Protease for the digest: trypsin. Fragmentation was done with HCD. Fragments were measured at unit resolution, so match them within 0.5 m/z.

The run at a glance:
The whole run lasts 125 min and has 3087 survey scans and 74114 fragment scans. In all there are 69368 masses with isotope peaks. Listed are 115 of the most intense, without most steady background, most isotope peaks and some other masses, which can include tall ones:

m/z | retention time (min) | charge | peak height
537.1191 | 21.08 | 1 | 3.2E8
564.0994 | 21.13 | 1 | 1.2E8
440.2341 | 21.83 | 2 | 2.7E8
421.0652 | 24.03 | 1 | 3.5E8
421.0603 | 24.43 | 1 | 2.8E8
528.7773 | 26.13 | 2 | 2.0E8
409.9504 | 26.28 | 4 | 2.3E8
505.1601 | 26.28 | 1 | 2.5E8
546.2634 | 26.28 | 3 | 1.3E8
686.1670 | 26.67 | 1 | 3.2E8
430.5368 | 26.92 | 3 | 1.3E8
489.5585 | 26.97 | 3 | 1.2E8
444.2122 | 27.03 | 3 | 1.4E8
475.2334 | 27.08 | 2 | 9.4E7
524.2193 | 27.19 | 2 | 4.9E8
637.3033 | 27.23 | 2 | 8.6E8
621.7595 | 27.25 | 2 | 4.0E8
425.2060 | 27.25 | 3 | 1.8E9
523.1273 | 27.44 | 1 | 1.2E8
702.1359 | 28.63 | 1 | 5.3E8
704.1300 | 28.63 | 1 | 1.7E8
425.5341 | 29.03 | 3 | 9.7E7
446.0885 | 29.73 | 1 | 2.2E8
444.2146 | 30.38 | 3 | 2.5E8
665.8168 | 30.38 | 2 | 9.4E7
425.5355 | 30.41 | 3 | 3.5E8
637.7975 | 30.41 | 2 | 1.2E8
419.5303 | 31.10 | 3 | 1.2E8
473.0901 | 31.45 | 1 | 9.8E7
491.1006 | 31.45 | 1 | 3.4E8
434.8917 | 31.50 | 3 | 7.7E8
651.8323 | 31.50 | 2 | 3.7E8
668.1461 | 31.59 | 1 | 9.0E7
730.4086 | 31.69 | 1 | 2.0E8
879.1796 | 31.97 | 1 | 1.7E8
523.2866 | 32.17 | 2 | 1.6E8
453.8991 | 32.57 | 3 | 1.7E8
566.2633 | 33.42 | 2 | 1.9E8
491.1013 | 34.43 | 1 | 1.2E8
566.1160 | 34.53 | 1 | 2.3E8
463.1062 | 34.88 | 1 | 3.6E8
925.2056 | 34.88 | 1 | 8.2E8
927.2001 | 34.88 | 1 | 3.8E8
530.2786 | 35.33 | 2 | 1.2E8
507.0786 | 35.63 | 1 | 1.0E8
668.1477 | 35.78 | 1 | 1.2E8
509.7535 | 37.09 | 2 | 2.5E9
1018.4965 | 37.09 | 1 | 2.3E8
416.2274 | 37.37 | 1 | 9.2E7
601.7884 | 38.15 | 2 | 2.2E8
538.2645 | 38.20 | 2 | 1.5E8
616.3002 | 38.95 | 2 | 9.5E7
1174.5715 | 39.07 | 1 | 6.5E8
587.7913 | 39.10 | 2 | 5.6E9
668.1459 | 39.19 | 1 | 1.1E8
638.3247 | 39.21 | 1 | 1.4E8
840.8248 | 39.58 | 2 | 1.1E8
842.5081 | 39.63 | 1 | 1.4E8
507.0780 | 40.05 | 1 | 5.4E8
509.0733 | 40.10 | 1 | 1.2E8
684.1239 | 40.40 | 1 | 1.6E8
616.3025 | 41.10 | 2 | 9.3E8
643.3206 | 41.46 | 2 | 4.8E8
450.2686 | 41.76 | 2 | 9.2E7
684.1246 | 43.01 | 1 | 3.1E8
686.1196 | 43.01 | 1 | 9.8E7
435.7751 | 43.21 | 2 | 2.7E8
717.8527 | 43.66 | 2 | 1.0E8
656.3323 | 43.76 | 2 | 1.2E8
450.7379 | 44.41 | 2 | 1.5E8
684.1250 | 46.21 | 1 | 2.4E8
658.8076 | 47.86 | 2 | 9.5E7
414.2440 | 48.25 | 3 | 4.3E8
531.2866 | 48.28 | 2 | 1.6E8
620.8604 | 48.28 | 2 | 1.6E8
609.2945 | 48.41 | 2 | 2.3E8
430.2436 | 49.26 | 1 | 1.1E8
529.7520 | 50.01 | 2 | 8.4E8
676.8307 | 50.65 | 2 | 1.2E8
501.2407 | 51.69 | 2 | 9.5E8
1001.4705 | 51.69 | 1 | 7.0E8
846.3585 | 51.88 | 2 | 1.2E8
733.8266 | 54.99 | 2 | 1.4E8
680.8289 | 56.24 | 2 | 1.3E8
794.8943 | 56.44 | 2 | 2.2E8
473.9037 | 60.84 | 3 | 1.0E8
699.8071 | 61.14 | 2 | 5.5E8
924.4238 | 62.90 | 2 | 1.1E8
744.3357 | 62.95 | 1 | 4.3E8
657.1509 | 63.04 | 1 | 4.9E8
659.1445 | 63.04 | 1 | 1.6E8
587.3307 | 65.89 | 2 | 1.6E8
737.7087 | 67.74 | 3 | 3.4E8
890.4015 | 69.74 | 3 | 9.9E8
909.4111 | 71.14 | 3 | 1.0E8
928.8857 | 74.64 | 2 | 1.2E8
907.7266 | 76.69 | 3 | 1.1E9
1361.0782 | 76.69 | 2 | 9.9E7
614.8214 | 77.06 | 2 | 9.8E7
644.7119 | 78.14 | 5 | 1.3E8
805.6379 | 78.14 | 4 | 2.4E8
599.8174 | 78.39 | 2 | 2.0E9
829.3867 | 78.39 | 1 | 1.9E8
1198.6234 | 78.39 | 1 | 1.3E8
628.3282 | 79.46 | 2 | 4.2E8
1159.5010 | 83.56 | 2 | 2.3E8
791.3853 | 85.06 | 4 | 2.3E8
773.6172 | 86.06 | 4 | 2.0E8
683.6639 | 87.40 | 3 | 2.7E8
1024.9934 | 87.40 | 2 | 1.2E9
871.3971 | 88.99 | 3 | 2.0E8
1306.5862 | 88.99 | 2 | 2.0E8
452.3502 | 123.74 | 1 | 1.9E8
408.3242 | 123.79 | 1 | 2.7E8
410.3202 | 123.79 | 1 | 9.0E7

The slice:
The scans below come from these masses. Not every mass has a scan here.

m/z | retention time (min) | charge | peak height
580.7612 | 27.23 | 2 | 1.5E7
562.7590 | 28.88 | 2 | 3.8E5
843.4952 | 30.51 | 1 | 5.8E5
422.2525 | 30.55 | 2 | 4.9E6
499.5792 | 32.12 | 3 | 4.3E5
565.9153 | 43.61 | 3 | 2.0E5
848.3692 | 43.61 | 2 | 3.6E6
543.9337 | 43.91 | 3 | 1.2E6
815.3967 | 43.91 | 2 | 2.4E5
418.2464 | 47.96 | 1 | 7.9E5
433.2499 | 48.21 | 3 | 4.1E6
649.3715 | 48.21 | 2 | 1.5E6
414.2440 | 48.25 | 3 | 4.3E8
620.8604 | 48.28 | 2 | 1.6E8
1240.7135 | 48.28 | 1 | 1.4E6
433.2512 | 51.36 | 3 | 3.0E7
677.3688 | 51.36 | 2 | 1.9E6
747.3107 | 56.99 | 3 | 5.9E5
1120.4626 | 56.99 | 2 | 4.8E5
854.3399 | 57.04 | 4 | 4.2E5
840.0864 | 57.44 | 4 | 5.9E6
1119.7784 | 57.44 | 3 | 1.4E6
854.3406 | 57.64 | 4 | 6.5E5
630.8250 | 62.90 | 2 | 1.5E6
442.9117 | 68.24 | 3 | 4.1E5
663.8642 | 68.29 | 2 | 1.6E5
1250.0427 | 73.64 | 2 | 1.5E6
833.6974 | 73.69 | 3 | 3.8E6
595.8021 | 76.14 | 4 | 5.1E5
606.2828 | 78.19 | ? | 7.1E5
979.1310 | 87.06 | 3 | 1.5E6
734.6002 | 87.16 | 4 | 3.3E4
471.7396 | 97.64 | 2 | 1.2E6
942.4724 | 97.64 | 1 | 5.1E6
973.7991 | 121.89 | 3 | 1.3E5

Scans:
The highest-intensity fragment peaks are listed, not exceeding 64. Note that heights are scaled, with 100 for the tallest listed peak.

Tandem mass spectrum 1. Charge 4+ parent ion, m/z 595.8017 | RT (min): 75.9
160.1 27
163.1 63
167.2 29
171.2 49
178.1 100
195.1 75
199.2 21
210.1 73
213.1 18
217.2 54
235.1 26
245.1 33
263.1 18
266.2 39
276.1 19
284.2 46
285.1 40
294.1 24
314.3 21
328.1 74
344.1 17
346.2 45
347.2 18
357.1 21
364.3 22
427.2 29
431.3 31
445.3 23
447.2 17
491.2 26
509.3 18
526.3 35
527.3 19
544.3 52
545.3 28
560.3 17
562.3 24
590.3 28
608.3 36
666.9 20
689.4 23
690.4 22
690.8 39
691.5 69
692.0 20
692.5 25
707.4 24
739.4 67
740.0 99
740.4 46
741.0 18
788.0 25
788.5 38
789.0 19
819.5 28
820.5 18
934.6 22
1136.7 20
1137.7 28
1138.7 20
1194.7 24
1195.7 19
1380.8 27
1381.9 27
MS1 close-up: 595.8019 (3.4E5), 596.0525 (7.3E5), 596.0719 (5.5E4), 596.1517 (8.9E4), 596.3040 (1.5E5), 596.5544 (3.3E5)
Fragment ions:
284.2,y2 +HK
431.3,y3 +F
691.5,y5 +FI
346.2,y5^2+
819.5,y6 +K
934.6,y7 +D
1136.7,y9 +SD
1380.8,y11 +PF
690.8,y11^2+
739.4,y12^2+ +P
788.0,y13^2+ +P
199.2,b2 +VV
314.3,b3 +D
707.4,b6 +ETY
266.2,y2-H2O
689.4,b6-H2O
171.2,a2
544.3,y4 or b5
820.5,y6 isotope
1381.9,y11 isotope
Leading candidate: VVDETYVPPPFSDDKFIFHK
Reliability: high
Alternative assignments: n/a

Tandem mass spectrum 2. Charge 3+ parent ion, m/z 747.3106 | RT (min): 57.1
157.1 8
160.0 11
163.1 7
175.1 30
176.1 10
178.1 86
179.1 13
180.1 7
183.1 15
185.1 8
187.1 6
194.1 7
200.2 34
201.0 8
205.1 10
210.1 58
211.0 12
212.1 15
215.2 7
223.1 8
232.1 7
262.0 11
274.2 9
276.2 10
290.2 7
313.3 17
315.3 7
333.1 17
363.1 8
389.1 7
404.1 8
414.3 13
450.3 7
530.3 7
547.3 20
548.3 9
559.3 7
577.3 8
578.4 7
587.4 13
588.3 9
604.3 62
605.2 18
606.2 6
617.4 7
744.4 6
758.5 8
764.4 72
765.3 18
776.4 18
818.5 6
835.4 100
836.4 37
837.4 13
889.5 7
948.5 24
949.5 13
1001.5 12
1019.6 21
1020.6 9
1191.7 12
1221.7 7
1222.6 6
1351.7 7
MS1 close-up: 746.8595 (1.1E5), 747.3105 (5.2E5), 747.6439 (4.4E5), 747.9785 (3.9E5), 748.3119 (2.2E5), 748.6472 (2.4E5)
Fragment ions:
175.1,y1 +R
290.2,y2 +D
450.3,y3 +C[Carbamidomethyl]
547.3,y4 +P
274.2,y4^2+
604.3,y5 +G
764.4,y6 +C[Carbamidomethyl]
835.4,y7 +A
948.5,y8 +L
1019.6,y9 +A
1191.7,y11 +GD
1351.7,y12 +C[Carbamidomethyl]
200.2,b2 +AQ
313.3,b3 +L
414.3,b4 +T
776.4,b7 +SC[Carbamidomethyl]D
889.5,b8 +L
1221.7,b11 +C[Carbamidomethyl]GD
530.3,y4-NH3
1001.5,y9-H2O
183.1,b2-NH3
758.5,b7-H2O
157.1,y1-H2O or b3^2+
587.4,y11-H2O^2+ or y5-NH3
548.3,y4 isotope
605.2,y5 isotope
765.3,y6 isotope
836.4,y7 isotope
949.5,y8 isotope
1020.6,y9 isotope
1222.6,b11 isotope
Leading candidate: AQLTSC[Carbamidomethyl]DLC[Carbamidomethyl]GDALAC[Carbamidomethyl]GPC[Carbamidomethyl]DR
Reliability: high
Alternative assignments: n/a

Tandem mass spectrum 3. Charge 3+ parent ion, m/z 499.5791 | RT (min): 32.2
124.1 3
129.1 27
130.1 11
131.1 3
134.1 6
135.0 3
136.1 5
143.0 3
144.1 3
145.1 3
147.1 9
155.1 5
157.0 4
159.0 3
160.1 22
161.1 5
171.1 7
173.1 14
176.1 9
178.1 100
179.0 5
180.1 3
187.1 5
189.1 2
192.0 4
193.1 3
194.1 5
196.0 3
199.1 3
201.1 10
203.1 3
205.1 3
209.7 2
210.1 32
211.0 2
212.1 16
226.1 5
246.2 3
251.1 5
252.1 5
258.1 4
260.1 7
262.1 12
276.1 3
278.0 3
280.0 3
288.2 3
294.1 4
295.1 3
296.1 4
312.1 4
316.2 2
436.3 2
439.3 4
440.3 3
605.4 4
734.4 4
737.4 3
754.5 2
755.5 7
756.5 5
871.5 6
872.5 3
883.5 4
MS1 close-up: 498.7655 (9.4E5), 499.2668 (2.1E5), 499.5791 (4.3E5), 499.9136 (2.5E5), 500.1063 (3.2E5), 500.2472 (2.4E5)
Fragment ions:
147.1,y1 +K
734.4,y6
871.5,y7 +H
436.3,y7^2+
201.1,b2 +AE
288.2,b3 +S
129.1,y1-H2O
173.1,a2
872.5,y7 isotope
Leading candidate: AESPQLHEEESLK
Reliability: fairly high
Alternative assignments: n/a

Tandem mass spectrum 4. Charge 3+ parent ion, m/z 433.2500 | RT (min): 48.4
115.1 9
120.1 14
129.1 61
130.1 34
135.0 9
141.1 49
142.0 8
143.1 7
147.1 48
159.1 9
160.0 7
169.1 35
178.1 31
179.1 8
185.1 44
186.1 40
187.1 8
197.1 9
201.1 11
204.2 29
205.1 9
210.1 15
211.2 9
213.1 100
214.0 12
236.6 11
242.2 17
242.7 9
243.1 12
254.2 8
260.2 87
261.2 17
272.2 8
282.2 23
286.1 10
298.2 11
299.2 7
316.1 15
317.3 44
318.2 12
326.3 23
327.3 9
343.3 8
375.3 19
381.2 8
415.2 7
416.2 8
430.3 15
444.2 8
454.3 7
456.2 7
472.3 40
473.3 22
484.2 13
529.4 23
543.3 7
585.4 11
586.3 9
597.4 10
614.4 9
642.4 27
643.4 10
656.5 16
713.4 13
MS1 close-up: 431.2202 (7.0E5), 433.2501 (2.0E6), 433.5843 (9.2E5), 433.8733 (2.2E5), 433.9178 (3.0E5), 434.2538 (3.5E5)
Fragment ions:
147.1,y1 +K
260.2,y2 +L
375.3,y3 +D
472.3,y4 +P
236.6,y4^2+
585.4,y5 +L
656.5,y6 +A
543.3,y9^2+ +KE[Carbamidomethyl]D
213.1,b2 +VL
642.4,b5 +KE[Carbamidomethyl]D
713.4,b6 +A
129.1,y1-H2O
242.2,y2-H2O
454.3,y4-H2O
185.1,a2
643.4,b5 isotope
Leading candidate: VLKE[Carbamidomethyl]DALPDLK
Reliability: very low
Alternative assignments: VLKED[Carbamidomethyl]ALPDLK (very low); VLK[Carbamidomethyl]EDALPDLK (very low); [Carbamidomethyl]-VLKEDALPDLK (very low)
The peaks do not settle the modification site.

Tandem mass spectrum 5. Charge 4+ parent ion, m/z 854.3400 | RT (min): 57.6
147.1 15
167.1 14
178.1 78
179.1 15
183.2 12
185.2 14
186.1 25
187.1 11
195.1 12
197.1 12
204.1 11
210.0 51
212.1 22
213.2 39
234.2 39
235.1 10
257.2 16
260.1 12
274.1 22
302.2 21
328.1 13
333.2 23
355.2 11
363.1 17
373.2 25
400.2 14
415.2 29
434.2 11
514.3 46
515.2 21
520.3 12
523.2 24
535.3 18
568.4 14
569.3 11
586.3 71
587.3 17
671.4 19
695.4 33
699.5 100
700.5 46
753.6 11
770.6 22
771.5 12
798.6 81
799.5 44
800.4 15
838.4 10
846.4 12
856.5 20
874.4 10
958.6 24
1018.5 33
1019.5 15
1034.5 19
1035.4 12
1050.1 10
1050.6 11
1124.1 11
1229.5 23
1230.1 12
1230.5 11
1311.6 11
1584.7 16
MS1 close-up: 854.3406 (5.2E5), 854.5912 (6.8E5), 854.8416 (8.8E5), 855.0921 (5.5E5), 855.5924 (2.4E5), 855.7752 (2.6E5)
Fragment ions:
147.1,y1 +K
234.2,y2 +S
333.2,y3 +V
167.1,y3^2+
535.3,y5 +SD
695.4,y6 +C[Carbamidomethyl]
1018.5,y8 +YC[Carbamidomethyl]
186.1,b1 +[Carbamidomethyl]-K
400.2,b3 +VD
586.3,b5 +AD
699.5,b6 +L
798.6,b7 +V
958.6,b8 +C[Carbamidomethyl]
568.4,b5-H2O
257.2,a2
671.4,a6
770.6,a7
587.3,b5 isotope
700.5,b6 isotope
799.5,b7 isotope
1019.5,y8 isotope
Leading candidate: [Carbamidomethyl]-KVDADLVC[Carbamidomethyl]PDFC[Carbamidomethyl]C[Carbamidomethyl]GHC[Carbamidomethyl]YNQYC[Carbamidomethyl]C[Carbamidomethyl]SDVSK
Reliability: low
Alternative assignments: n/a

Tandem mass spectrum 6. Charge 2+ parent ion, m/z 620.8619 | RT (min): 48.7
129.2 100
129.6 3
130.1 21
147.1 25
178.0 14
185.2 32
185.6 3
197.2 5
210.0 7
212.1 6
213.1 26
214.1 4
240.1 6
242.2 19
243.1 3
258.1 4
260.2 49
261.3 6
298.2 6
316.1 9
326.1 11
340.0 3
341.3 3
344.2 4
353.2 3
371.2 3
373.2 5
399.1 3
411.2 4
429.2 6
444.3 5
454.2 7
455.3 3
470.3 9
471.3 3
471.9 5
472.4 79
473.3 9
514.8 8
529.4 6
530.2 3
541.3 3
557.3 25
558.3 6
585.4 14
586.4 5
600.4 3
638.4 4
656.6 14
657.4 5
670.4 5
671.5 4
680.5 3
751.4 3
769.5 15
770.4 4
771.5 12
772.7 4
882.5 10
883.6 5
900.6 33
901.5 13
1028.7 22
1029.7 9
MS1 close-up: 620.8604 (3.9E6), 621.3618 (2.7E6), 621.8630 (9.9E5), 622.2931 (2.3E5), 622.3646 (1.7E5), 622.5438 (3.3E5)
Fragment ions:
147.1,y1 +K
260.2,y2 +L
472.4,y4 +PD
771.5,y7 +DAL
900.6,y8 +E
1028.7,y9 +K
514.8,y9^2+
213.1,b2 +VL
341.3,b3 +K
470.3,b4 +E
769.5,b7 +DAL
129.2,y1-H2O
242.2,y2-H2O
882.5,y8-H2O
751.4,b7-H2O
185.2,a2
557.3,a5
585.4,y5 or b5
656.6,y6 or b6
471.3,b4 isotope
473.3,y4 isotope
770.4,b7 isotope
772.7,y7 isotope
901.5,y8 isotope
1029.7,y9 isotope
Leading candidate: VLKEDALPDLK
Reliability: high
Alternative assignments: n/a

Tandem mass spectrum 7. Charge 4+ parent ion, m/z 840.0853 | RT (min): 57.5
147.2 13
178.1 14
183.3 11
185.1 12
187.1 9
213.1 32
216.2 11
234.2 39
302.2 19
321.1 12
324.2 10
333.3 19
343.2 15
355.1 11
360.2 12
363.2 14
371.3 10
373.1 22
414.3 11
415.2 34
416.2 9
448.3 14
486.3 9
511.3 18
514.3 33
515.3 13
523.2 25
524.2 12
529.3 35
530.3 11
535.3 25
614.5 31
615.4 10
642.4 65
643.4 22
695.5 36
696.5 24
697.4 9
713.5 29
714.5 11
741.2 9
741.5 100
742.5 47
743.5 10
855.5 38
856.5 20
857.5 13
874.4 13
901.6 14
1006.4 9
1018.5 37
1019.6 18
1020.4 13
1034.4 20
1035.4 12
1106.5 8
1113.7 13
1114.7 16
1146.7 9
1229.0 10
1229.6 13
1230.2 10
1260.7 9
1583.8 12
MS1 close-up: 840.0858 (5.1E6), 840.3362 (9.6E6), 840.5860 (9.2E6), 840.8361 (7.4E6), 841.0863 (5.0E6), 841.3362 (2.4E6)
Fragment ions:
147.2,y1 +K
234.2,y2 +S
333.3,y3 +V
448.3,y4 +D
535.3,y5 +S
695.5,y6 +C[Carbamidomethyl]
855.5,y7 +C[Carbamidomethyl]
1018.5,y8 +Y
1146.7,y9 +Q
1583.8,y12 +C[Carbamidomethyl]YN
1229.0,y19^2+
343.2,b3 +KVD
414.3,b4 +A
529.3,b5 +D
642.4,b6 +L
741.5,b7 +V
371.3,b7^2+
901.6,b8 +C[Carbamidomethyl]
1113.7,b10 +PD
1260.7,b11 +F
1106.5,b18^2+
216.2,y2-H2O
511.3,b5-H2O
713.5,a7
530.3,b5 isotope
643.4,b6 isotope
742.5,b7 isotope
856.5,y7 isotope
1019.6,y8 isotope
Leading candidate: KVDADLVC[Carbamidomethyl]PDFC[Carbamidomethyl]C[Carbamidomethyl]GHC[Carbamidomethyl]YNQYC[Carbamidomethyl]C[Carbamidomethyl]SDVSK
Reliability: high
Alternative assignments: n/a

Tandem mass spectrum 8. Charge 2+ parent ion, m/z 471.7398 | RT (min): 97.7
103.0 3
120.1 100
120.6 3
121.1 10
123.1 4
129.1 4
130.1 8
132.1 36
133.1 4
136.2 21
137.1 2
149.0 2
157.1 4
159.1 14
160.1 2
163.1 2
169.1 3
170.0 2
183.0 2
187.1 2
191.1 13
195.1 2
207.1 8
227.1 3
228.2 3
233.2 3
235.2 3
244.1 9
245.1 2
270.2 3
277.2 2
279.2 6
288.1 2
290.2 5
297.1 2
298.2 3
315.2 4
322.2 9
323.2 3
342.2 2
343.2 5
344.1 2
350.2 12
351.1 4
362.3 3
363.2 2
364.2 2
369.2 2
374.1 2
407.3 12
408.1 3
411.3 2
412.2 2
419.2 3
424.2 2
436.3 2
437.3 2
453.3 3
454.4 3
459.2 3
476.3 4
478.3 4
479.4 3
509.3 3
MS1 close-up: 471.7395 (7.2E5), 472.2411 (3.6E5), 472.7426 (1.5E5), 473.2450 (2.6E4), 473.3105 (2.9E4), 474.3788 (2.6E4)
Fragment ions:
132.1,y1 +L
279.2,y2 +F
437.3,y4 +AS
350.2,b2 +YW
407.3,b3 +G
322.2,a2
120.1,Imm-F
159.1,Imm-W
408.1,b3 isotope
Leading candidate: YWGVASFL
Reliability: fairly high
Alternative assignments: n/a

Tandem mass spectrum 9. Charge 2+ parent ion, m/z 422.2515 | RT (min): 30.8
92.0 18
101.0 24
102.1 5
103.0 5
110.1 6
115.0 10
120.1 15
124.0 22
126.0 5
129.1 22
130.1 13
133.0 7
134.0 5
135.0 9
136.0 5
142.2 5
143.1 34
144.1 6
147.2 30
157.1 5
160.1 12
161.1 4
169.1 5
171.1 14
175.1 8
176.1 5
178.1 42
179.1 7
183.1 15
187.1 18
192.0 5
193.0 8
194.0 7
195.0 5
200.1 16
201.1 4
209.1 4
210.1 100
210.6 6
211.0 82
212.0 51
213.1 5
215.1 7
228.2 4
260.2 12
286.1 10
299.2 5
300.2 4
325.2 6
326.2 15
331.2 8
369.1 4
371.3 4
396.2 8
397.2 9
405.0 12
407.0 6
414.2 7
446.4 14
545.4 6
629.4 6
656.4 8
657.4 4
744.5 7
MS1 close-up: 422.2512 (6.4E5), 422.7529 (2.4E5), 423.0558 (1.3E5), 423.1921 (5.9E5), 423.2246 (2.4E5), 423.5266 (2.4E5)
Fragment ions:
147.2,y1 +K
260.2,y2 +L
331.2,y3 +A
446.4,y4 +D
545.4,y5 +V
744.5,y7 +AQ
171.1,b2 +VA
299.2,b3 +Q
129.1,y1-H2O
656.4,y6-NH3
143.1,a2
657.4,y6-NH3 isotope
Leading candidate: VAQVDALK
Reliability: fairly high
Alternative assignments: n/a

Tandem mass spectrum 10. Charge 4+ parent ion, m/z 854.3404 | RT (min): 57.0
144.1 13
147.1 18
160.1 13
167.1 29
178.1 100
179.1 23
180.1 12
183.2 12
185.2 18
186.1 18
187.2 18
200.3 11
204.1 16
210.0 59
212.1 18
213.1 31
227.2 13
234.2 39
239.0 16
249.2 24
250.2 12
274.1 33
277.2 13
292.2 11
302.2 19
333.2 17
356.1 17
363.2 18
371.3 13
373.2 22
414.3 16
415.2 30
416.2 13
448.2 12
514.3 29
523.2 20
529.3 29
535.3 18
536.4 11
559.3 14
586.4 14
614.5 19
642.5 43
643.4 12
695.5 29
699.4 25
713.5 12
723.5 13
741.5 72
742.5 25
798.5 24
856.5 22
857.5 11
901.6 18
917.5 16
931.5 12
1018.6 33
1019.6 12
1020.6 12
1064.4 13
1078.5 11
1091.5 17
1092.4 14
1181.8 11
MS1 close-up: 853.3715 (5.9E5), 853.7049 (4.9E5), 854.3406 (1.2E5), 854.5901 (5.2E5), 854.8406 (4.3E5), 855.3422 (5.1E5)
Fragment ions:
147.1,y1 +K
234.2,y2 +S
333.2,y3 +V
448.2,y4 +D
535.3,y5 +S
695.5,y6 +C[Carbamidomethyl]
1018.6,y8 +YC[Carbamidomethyl]
414.3,b4
529.3,b5 +D
642.5,b6 +L
741.5,b7 +V
371.3,b7^2+
901.6,b8 +C[Carbamidomethyl]
723.5,b7-H2O
200.3,a2
614.5,a6
643.4,b6 isotope
742.5,b7 isotope
1019.6,y8 isotope
Leading candidate: KVDADLVC[Carbamidomethyl]PDFC[Carbamidomethyl]C[Carbamidomethyl]GH[Carbamidomethyl]C[Carbamidomethyl]YNQYC[Carbamidomethyl]C[Carbamidomethyl]SDVSK
Reliability: low
Alternative assignments: [Carbamidomethyl]-KVDADLVC[Carbamidomethyl]PDFC[Carbamidomethyl]C[Carbamidomethyl]GHC[Carbamidomethyl]YNQYC[Carbamidomethyl]C[Carbamidomethyl]SDVSK (very low)
The peaks do not settle the modification site.

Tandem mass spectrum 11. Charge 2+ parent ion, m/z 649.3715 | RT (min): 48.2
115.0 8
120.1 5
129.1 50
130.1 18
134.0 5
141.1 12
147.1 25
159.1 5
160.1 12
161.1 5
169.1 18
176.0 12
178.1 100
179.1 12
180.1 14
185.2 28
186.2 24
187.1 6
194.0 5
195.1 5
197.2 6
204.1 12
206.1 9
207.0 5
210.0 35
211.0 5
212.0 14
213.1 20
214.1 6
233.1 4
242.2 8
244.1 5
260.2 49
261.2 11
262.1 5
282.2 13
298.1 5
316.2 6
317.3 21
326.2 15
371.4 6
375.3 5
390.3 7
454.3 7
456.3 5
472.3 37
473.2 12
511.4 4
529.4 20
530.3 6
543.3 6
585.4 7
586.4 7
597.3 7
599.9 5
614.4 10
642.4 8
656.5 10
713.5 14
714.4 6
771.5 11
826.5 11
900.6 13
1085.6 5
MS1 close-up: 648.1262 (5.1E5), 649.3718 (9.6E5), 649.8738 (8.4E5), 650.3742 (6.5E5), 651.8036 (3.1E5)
Fragment ions: none
Leading candidate: not identified

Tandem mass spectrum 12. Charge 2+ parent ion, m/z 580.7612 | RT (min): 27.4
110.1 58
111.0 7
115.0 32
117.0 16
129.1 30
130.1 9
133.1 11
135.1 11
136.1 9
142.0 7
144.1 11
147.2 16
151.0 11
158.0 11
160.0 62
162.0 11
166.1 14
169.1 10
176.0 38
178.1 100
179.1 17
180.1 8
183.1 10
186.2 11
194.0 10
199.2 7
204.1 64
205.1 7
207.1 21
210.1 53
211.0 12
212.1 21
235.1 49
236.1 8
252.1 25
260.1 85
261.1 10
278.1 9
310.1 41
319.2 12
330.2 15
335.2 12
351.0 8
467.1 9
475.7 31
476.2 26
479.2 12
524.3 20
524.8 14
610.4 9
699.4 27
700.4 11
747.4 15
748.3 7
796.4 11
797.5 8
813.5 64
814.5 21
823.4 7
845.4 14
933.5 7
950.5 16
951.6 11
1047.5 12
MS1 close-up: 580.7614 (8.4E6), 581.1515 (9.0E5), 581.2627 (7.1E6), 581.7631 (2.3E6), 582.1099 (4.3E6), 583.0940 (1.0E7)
Fragment ions:
147.2,y1 +K
204.1,y2 +G
319.2,y3 +D
479.2,y4 +C[Carbamidomethyl]
699.4,y6 +GY
813.5,y7 +N
950.5,y8 +H
475.7,y8^2+
1047.5,y9 +P
524.3,y9^2+
186.2,y2-H2O
796.4,y7-NH3
933.5,y8-NH3
330.2,b3-H2O
110.1,Imm-H
700.4,y6 isotope
814.5,y7 isotope
951.6,y8 isotope
Leading candidate: IPHNGYC[Carbamidomethyl]DGK
Reliability: high
Alternative assignments: n/a

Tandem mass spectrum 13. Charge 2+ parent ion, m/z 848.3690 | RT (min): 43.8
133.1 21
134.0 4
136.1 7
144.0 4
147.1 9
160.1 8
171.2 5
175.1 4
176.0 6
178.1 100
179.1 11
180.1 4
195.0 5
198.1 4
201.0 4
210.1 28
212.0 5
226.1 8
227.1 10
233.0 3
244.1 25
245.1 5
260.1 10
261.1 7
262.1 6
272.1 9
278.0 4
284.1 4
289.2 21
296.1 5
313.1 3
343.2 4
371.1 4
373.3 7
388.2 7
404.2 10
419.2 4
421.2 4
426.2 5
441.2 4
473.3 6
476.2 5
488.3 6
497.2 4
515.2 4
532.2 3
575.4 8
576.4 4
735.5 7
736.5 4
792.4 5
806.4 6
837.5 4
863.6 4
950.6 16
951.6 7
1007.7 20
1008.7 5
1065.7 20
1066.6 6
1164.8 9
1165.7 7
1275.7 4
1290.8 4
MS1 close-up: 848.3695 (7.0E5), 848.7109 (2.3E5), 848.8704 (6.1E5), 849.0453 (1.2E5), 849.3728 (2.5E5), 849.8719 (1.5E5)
Fragment ions:
147.1,y1 +K
260.1,y2 +L
373.3,y3 +L
488.3,y4 +D
575.4,y5 +S
735.5,y6 +C[Carbamidomethyl]
863.6,y7 +Q
950.6,y8 +S
1065.7,y9 +D
1164.8,y10 +V
244.1,b2 +DQ
404.2,b3 +C[Carbamidomethyl]
532.2,b4 +Q
178.1,y3-H2O^2+
1275.7,y11-NH3
226.1,b2-H2O
227.1,b2-NH3
515.2,b4-NH3
576.4,y5 isotope
736.5,y6 isotope
951.6,y8 isotope
1066.6,y9 isotope
1165.7,y10 isotope
Leading candidate: DQC[Carbamidomethyl]QVDSQC[Carbamidomethyl]SDLLK
Reliability: high
Alternative assignments: n/a

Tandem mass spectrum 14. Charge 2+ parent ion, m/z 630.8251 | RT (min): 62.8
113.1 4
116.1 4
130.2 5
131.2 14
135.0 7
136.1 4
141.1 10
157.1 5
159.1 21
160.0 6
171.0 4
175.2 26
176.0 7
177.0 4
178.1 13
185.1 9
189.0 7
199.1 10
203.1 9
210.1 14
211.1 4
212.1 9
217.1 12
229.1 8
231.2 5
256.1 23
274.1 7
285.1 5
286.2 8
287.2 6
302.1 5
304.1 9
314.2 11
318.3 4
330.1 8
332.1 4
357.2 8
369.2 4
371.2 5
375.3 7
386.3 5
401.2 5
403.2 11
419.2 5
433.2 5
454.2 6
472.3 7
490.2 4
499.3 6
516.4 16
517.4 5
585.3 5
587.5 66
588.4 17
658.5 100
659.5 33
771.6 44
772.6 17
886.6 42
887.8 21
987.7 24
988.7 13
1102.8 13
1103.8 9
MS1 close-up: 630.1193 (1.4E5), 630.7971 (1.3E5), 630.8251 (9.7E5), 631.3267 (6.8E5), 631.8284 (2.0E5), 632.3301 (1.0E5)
Fragment ions:
175.2,y1 +R
304.1,y2 +E
587.5,y5 +VLA
658.5,y6 +A
771.6,y7 +L
386.3,y7^2+
886.6,y8 +D
987.7,y9 +T
1102.8,y10 +D
159.1,b2 +AS
274.1,b3 +D
490.2,b5 +TD
157.1,y1-H2O
286.2,y2-H2O
141.1,b2-H2O
256.1,b3-H2O
472.3,b5-H2O
585.3,b6-H2O
131.2,a2
588.4,y5 isotope
659.5,y6 isotope
772.6,y7 isotope
887.8,y8 isotope
988.7,y9 isotope
1103.8,y10 isotope
Leading candidate: ASDTDLAVLAER
Reliability: high
Alternative assignments: n/a

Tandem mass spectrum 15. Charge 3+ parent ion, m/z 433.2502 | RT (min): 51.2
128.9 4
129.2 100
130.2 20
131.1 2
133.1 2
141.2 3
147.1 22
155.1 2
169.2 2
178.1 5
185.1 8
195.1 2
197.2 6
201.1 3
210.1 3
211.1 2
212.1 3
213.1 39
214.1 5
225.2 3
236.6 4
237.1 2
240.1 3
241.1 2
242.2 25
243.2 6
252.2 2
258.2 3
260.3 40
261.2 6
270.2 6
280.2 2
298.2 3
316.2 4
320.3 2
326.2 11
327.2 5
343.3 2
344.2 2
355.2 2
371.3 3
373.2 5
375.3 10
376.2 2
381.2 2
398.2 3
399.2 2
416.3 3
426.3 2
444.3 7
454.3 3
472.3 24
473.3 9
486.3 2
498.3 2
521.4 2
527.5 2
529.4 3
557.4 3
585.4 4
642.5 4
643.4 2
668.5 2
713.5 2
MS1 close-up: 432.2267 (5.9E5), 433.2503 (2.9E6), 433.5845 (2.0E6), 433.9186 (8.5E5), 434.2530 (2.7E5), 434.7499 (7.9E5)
Compared with scan 6, this peptide measures about 57.02 Da heavier. The peaks in common include scan 6's y1, y2 and y4. Shifted by that mass: that scan's b2 to 270.2.
Fragment ions:
147.1,y1 +K
260.3,y2 +L
375.3,y3 +D
472.3,y4 +P
585.4,y5 +L
270.2,b2 +[Carbamidomethyl]-VL
642.5,b5 +KED
713.5,b6 +A
129.2,a1 or y1-H2O
242.2,a2 or y2-H2O
376.2,y3 isotope
473.3,y4 isotope
643.4,b5 isotope
Leading candidate: [Carbamidomethyl]-VLKEDALPDLK
Reliability: medium
Alternative assignments: n/a

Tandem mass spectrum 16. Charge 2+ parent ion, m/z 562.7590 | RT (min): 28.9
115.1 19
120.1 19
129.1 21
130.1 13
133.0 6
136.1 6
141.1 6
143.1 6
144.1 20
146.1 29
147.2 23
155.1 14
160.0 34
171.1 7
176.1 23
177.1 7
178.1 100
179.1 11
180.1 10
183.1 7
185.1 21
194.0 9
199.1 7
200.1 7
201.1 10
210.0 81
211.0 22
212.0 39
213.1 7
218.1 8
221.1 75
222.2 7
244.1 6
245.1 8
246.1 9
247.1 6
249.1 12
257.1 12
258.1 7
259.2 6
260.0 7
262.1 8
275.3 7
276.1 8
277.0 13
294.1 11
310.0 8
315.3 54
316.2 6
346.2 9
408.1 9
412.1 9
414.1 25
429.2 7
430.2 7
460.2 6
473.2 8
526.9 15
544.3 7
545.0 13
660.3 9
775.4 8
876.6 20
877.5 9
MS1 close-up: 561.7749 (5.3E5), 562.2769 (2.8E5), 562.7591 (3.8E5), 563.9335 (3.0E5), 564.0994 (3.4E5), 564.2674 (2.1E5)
Fragment ions:
218.1,y2 +AK
315.3,y3 +P
660.3,y6 +TED
775.4,y7 +D
876.6,y8 +T
249.1,b2 +TF
129.1,y1-H2O
200.1,y2-H2O
201.1,y2-NH3
221.1,a2
120.1,Imm-F
877.5,y8 isotope
Leading candidate: TFTDTEDPAK
Reliability: high
Alternative assignments: n/a

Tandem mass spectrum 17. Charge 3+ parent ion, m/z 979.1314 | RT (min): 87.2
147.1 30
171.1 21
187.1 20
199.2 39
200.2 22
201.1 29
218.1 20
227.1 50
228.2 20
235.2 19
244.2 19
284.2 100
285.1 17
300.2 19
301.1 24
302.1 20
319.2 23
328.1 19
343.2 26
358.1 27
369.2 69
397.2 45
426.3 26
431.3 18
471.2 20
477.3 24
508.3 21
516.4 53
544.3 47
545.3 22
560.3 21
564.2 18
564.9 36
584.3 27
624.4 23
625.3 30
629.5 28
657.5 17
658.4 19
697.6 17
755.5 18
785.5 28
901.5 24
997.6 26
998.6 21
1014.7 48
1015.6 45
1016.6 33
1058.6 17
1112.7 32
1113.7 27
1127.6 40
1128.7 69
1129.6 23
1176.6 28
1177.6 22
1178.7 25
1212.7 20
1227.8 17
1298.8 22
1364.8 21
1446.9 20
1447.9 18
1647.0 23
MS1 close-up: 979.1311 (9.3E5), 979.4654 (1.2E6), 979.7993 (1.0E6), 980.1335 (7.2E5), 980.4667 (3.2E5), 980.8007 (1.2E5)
Fragment ions:
147.1,y1 +K
218.1,y2 +A
319.2,y3 +T
477.3,y5 +SA
624.4,y6 +M[Oxidation]
1176.6,y11
755.5,y14^2+ +FSV
227.1,b2 +PE
284.2,b3 +G
397.2,b4 +L
544.3,b5 +F
657.5,b6 +L
785.5,b7 +Q
1014.7,b9 +DN
1127.6,b10 +I
201.1,y2-NH3
301.1,y3-H2O
997.6,b9-NH3
199.2,a2
545.3,b5 isotope
998.6,b9-NH3 isotope
1177.6,y11 isotope
Leading candidate: PEGLFLQDNIVAEFSVDENGHM[Oxidation]SATAK
Reliability: high
Alternative assignments: n/a

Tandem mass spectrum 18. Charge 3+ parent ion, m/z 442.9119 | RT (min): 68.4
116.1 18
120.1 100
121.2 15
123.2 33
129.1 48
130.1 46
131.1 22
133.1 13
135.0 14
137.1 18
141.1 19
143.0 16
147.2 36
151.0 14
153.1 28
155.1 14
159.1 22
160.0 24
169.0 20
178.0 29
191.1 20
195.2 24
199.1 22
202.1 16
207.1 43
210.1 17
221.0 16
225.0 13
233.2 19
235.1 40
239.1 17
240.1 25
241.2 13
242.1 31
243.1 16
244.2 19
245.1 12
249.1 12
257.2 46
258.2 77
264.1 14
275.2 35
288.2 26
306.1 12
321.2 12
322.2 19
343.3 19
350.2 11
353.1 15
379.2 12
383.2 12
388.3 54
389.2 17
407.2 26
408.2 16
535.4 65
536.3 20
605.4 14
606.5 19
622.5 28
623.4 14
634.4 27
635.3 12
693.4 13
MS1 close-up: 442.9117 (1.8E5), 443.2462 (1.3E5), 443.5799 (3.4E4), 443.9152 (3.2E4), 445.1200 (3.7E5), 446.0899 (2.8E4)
Fragment ions:
147.2,y1 +K
275.2,y2 +Q
388.3,y3 +L
535.4,y4 +F
622.5,y5 +S
693.4,y6 +A
634.4,b5
353.1,b6^2+ +A
129.1,y1-H2O
257.2,y2-H2O
120.1,Imm-F
159.1,Imm-W
389.2,y3 isotope
536.3,y4 isotope
623.4,y5 isotope
635.3,b5 isotope
Leading candidate: KYWGVASFLQK
Reliability: high
Alternative assignments: n/a

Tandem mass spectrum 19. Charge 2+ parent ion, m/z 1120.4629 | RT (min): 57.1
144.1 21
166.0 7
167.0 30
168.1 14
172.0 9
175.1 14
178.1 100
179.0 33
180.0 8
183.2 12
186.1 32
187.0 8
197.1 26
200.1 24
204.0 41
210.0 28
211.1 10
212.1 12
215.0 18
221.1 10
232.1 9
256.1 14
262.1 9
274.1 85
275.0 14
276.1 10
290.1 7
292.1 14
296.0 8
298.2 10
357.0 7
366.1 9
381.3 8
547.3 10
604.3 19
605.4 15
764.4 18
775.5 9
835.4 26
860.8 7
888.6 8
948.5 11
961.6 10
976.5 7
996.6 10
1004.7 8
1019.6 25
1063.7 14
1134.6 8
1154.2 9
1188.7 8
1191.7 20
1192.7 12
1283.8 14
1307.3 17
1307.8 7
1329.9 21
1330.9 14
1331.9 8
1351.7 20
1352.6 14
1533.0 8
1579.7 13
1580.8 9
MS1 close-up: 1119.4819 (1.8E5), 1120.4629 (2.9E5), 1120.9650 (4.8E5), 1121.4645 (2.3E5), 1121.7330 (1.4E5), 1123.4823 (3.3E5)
Same neutral mass as scan 2, in a different charge state and at about the same time. Shared peaks include that scan's y4, y5, y6, y7, y8, y9, y11 and y12.
Fragment ions:
175.1,y1 +R
290.1,y2 +D
547.3,y4 +PC[Carbamidomethyl]
604.3,y5 +G
764.4,y6 +C[Carbamidomethyl]
835.4,y7 +A
948.5,y8 +L
1019.6,y9 +A
1134.6,y10 +D
1191.7,y11 +G
1351.7,y12 +C[Carbamidomethyl]
1579.7,y14 +DL
200.1,b2 +AQ
183.2,b2-NH3
296.0,b3-NH3
172.0,a2
1192.7,y11 isotope
1352.6,y12 isotope
1580.8,y14 isotope
Leading candidate: AQLTSC[Carbamidomethyl]DLC[Carbamidomethyl]GDALAC[Carbamidomethyl]GPC[Carbamidomethyl]DR
Reliability: high
Alternative assignments: n/a

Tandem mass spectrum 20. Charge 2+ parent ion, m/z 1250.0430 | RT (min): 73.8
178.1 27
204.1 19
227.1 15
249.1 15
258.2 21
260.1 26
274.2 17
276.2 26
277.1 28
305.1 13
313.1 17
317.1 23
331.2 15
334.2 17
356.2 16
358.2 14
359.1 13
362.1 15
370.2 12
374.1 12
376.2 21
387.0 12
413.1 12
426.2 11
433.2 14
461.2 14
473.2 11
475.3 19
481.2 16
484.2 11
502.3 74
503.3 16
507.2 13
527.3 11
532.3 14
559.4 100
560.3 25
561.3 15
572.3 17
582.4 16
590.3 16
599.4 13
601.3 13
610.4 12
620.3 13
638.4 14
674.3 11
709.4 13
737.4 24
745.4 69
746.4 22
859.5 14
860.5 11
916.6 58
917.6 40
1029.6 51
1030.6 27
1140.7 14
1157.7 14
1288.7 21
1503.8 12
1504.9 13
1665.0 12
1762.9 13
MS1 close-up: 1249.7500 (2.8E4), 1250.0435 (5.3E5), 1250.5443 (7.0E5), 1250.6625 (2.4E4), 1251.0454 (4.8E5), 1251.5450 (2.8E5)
Fragment ions:
276.2,y2 +EK
502.3,y4 +PE
559.4,y5 +G
745.4,y6 +W
859.5,y7 +N
916.6,y8 +G
1029.6,y9 +L
1157.7,y10 +Q
1288.7,y11 +M
1503.8,y13 +NT
1762.9,y15 +VC[Carbamidomethyl]
277.1,b2 +FE
334.2,b3 +G
638.4,b6 +SGC[Carbamidomethyl]
737.4,b7 +V
258.2,y2-H2O
1140.7,y10-NH3
620.3,b6-H2O
249.1,a2
610.4,a6
709.4,a7
503.3,y4 isotope
560.3,y5 isotope
746.4,y6 isotope
917.6,y8 isotope
1030.6,y9 isotope
1504.9,y13 isotope
Leading candidate: FEGSGC[Carbamidomethyl]VVC[Carbamidomethyl]NTMQLGNWGPEEK
Reliability: high
Alternative assignments: n/a

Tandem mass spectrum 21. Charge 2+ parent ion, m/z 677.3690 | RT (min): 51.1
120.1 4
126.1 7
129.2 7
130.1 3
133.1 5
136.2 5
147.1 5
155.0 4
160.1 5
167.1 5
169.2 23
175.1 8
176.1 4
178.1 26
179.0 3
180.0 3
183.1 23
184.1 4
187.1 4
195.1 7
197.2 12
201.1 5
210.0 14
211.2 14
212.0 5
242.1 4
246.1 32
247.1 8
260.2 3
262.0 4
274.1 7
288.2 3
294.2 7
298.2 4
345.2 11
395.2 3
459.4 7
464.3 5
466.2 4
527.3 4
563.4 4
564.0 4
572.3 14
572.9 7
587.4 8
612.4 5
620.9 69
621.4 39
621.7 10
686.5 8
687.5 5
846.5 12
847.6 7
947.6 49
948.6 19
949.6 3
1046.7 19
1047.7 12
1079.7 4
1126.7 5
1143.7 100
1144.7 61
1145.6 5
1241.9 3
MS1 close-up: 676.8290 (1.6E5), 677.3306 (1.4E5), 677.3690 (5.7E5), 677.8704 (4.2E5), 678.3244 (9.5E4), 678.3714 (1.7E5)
Fragment ions:
175.1,y1 +R
288.2,y2 +L
345.2,y3 +G
459.4,y4 +N
587.4,y5 +Q
686.5,y6 +V
846.5,y7 +C[Carbamidomethyl]
947.6,y8 +T
1046.7,y9 +V
1143.7,y10 +P
572.3,y10^2+
620.9,y11^2+ +P
211.2,b2 +IP
1126.7,y10-NH3
183.1,a2
847.6,y7 isotope
948.6,y8 isotope
1047.7,y9 isotope
1144.7,y10 isotope
Leading candidate: IPPVTC[Carbamidomethyl]VQNGLR
Reliability: high
Alternative assignments: n/a

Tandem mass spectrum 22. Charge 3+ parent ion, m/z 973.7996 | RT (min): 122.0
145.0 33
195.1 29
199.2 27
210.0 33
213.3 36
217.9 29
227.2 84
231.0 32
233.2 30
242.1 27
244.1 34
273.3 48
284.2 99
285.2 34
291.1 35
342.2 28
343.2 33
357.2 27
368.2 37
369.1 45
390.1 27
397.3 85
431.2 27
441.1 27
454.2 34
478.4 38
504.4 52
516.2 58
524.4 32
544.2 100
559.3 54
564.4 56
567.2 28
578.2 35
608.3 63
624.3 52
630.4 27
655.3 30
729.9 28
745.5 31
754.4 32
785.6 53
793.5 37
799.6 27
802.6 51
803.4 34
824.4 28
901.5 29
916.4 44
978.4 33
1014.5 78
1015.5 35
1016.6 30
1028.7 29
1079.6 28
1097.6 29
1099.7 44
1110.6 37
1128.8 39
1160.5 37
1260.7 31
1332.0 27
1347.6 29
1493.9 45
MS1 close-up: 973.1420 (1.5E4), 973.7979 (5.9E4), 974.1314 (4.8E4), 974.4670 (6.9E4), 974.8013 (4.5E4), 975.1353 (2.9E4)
Relative to scan 17, this peptide measures about 16.00 Da lighter. The peaks in common include that scan's b2, b3, b4, b5, b7 and b9. Moved by the same mass: that scan's y6 to 608.3, y11 to 1160.5.
Fragment ions:
390.1,y4
608.3,y6 +MS
745.5,y7 +H
802.6,y8 +G
916.4,y9 +N
1160.5,y11 +DE
1493.9,y14 +FSV
1347.6,y25^2+
227.2,b2 +PE
284.2,b3 +G
397.3,b4 +L
544.2,b5 +F
785.6,b7 +LQ
1014.5,b9 +DN
1028.7,y10-NH3
199.2,a2
630.4,y12^2+ or y18-H2O^3+
1015.5,b9 isotope
Leading candidate: PEGLFLQDNIVAEFSVDENGHMSATAK
Reliability: high
Alternative assignments: n/a

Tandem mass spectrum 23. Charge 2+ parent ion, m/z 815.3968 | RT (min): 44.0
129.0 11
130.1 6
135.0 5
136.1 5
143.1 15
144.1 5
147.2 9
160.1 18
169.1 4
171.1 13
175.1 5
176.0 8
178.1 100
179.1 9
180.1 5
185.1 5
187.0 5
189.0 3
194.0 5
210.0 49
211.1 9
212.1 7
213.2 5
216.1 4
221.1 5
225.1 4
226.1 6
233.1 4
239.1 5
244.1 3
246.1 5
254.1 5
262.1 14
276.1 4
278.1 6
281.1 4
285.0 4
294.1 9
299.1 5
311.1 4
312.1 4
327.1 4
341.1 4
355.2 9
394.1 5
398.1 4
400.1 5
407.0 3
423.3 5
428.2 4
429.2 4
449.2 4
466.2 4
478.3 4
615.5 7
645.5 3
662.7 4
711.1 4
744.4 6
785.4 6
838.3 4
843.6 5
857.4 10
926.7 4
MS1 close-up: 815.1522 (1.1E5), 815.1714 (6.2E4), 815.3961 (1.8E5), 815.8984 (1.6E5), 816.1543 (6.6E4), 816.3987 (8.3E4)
Fragment ions:
147.2,y1 +K
294.1,y2 +F
478.3,y4 +AL
615.5,y5 +H
744.4,y6 +E
171.1,b2 +GL
129.0,y1-H2O
254.1,b3-H2O
143.1,a2
244.1,a3
Leading candidate: GLTNQDEQEHALFK
Reliability: fairly high
Alternative assignments: n/a

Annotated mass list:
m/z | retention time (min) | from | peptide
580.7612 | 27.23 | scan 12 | IPHNGYC[Carbamidomethyl]DGK
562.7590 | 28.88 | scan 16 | TFTDTEDPAK
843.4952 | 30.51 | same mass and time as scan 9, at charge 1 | VAQVDALK
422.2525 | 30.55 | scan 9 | VAQVDALK
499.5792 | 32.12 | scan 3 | AESPQLHEEESLK
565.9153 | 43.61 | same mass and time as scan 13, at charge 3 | DQC[Carbamidomethyl]QVDSQC[Carbamidomethyl]SDLLK
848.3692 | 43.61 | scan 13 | DQC[Carbamidomethyl]QVDSQC[Carbamidomethyl]SDLLK
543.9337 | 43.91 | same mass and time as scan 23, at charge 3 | GLTNQDEQEHALFK
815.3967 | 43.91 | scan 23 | GLTNQDEQEHALFK
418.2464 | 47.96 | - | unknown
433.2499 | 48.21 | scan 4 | VLKE[Carbamidomethyl]DALPDLK (only a guess)
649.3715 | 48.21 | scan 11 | unknown
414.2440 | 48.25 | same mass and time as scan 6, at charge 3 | VLKEDALPDLK
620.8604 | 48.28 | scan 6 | VLKEDALPDLK
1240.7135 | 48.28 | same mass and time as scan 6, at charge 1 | VLKEDALPDLK
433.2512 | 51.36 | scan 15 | [Carbamidomethyl]-VLKEDALPDLK (uncertain)
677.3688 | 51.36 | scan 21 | IPPVTC[Carbamidomethyl]VQNGLR
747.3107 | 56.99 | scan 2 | AQLTSC[Carbamidomethyl]DLC[Carbamidomethyl]GDALAC[Carbamidomethyl]GPC[Carbamidomethyl]DR
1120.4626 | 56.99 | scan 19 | AQLTSC[Carbamidomethyl]DLC[Carbamidomethyl]GDALAC[Carbamidomethyl]GPC[Carbamidomethyl]DR
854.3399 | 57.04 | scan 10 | KVDADLVC[Carbamidomethyl]PDFC[Carbamidomethyl]C[Carbamidomethyl]GH[Carbamidomethyl]C[Carbamidomethyl]YNQYC[Carbamidomethyl]C[Carbamidomethyl]SDVSK (only a guess)
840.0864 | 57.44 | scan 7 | KVDADLVC[Carbamidomethyl]PDFC[Carbamidomethyl]C[Carbamidomethyl]GHC[Carbamidomethyl]YNQYC[Carbamidomethyl]C[Carbamidomethyl]SDVSK
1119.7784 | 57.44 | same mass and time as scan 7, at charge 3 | KVDADLVC[Carbamidomethyl]PDFC[Carbamidomethyl]C[Carbamidomethyl]GHC[Carbamidomethyl]YNQYC[Carbamidomethyl]C[Carbamidomethyl]SDVSK
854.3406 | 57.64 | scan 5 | [Carbamidomethyl]-KVDADLVC[Carbamidomethyl]PDFC[Carbamidomethyl]C[Carbamidomethyl]GHC[Carbamidomethyl]YNQYC[Carbamidomethyl]C[Carbamidomethyl]SDVSK (only a guess)
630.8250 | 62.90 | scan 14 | ASDTDLAVLAER
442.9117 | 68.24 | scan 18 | KYWGVASFLQK
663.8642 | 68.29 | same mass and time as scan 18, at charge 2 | KYWGVASFLQK
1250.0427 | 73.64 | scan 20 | FEGSGC[Carbamidomethyl]VVC[Carbamidomethyl]NTMQLGNWGPEEK
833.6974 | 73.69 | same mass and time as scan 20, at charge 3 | FEGSGC[Carbamidomethyl]VVC[Carbamidomethyl]NTMQLGNWGPEEK
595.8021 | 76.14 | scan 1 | VVDETYVPPPFSDDKFIFHK
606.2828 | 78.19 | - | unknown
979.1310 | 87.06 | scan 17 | PEGLFLQDNIVAEFSVDENGHM[Oxidation]SATAK
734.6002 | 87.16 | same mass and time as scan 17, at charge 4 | PEGLFLQDNIVAEFSVDENGHM[Oxidation]SATAK
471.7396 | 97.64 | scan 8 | YWGVASFL
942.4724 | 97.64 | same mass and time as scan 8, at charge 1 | YWGVASFL
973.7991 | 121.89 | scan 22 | PEGLFLQDNIVAEFSVDENGHMSATAK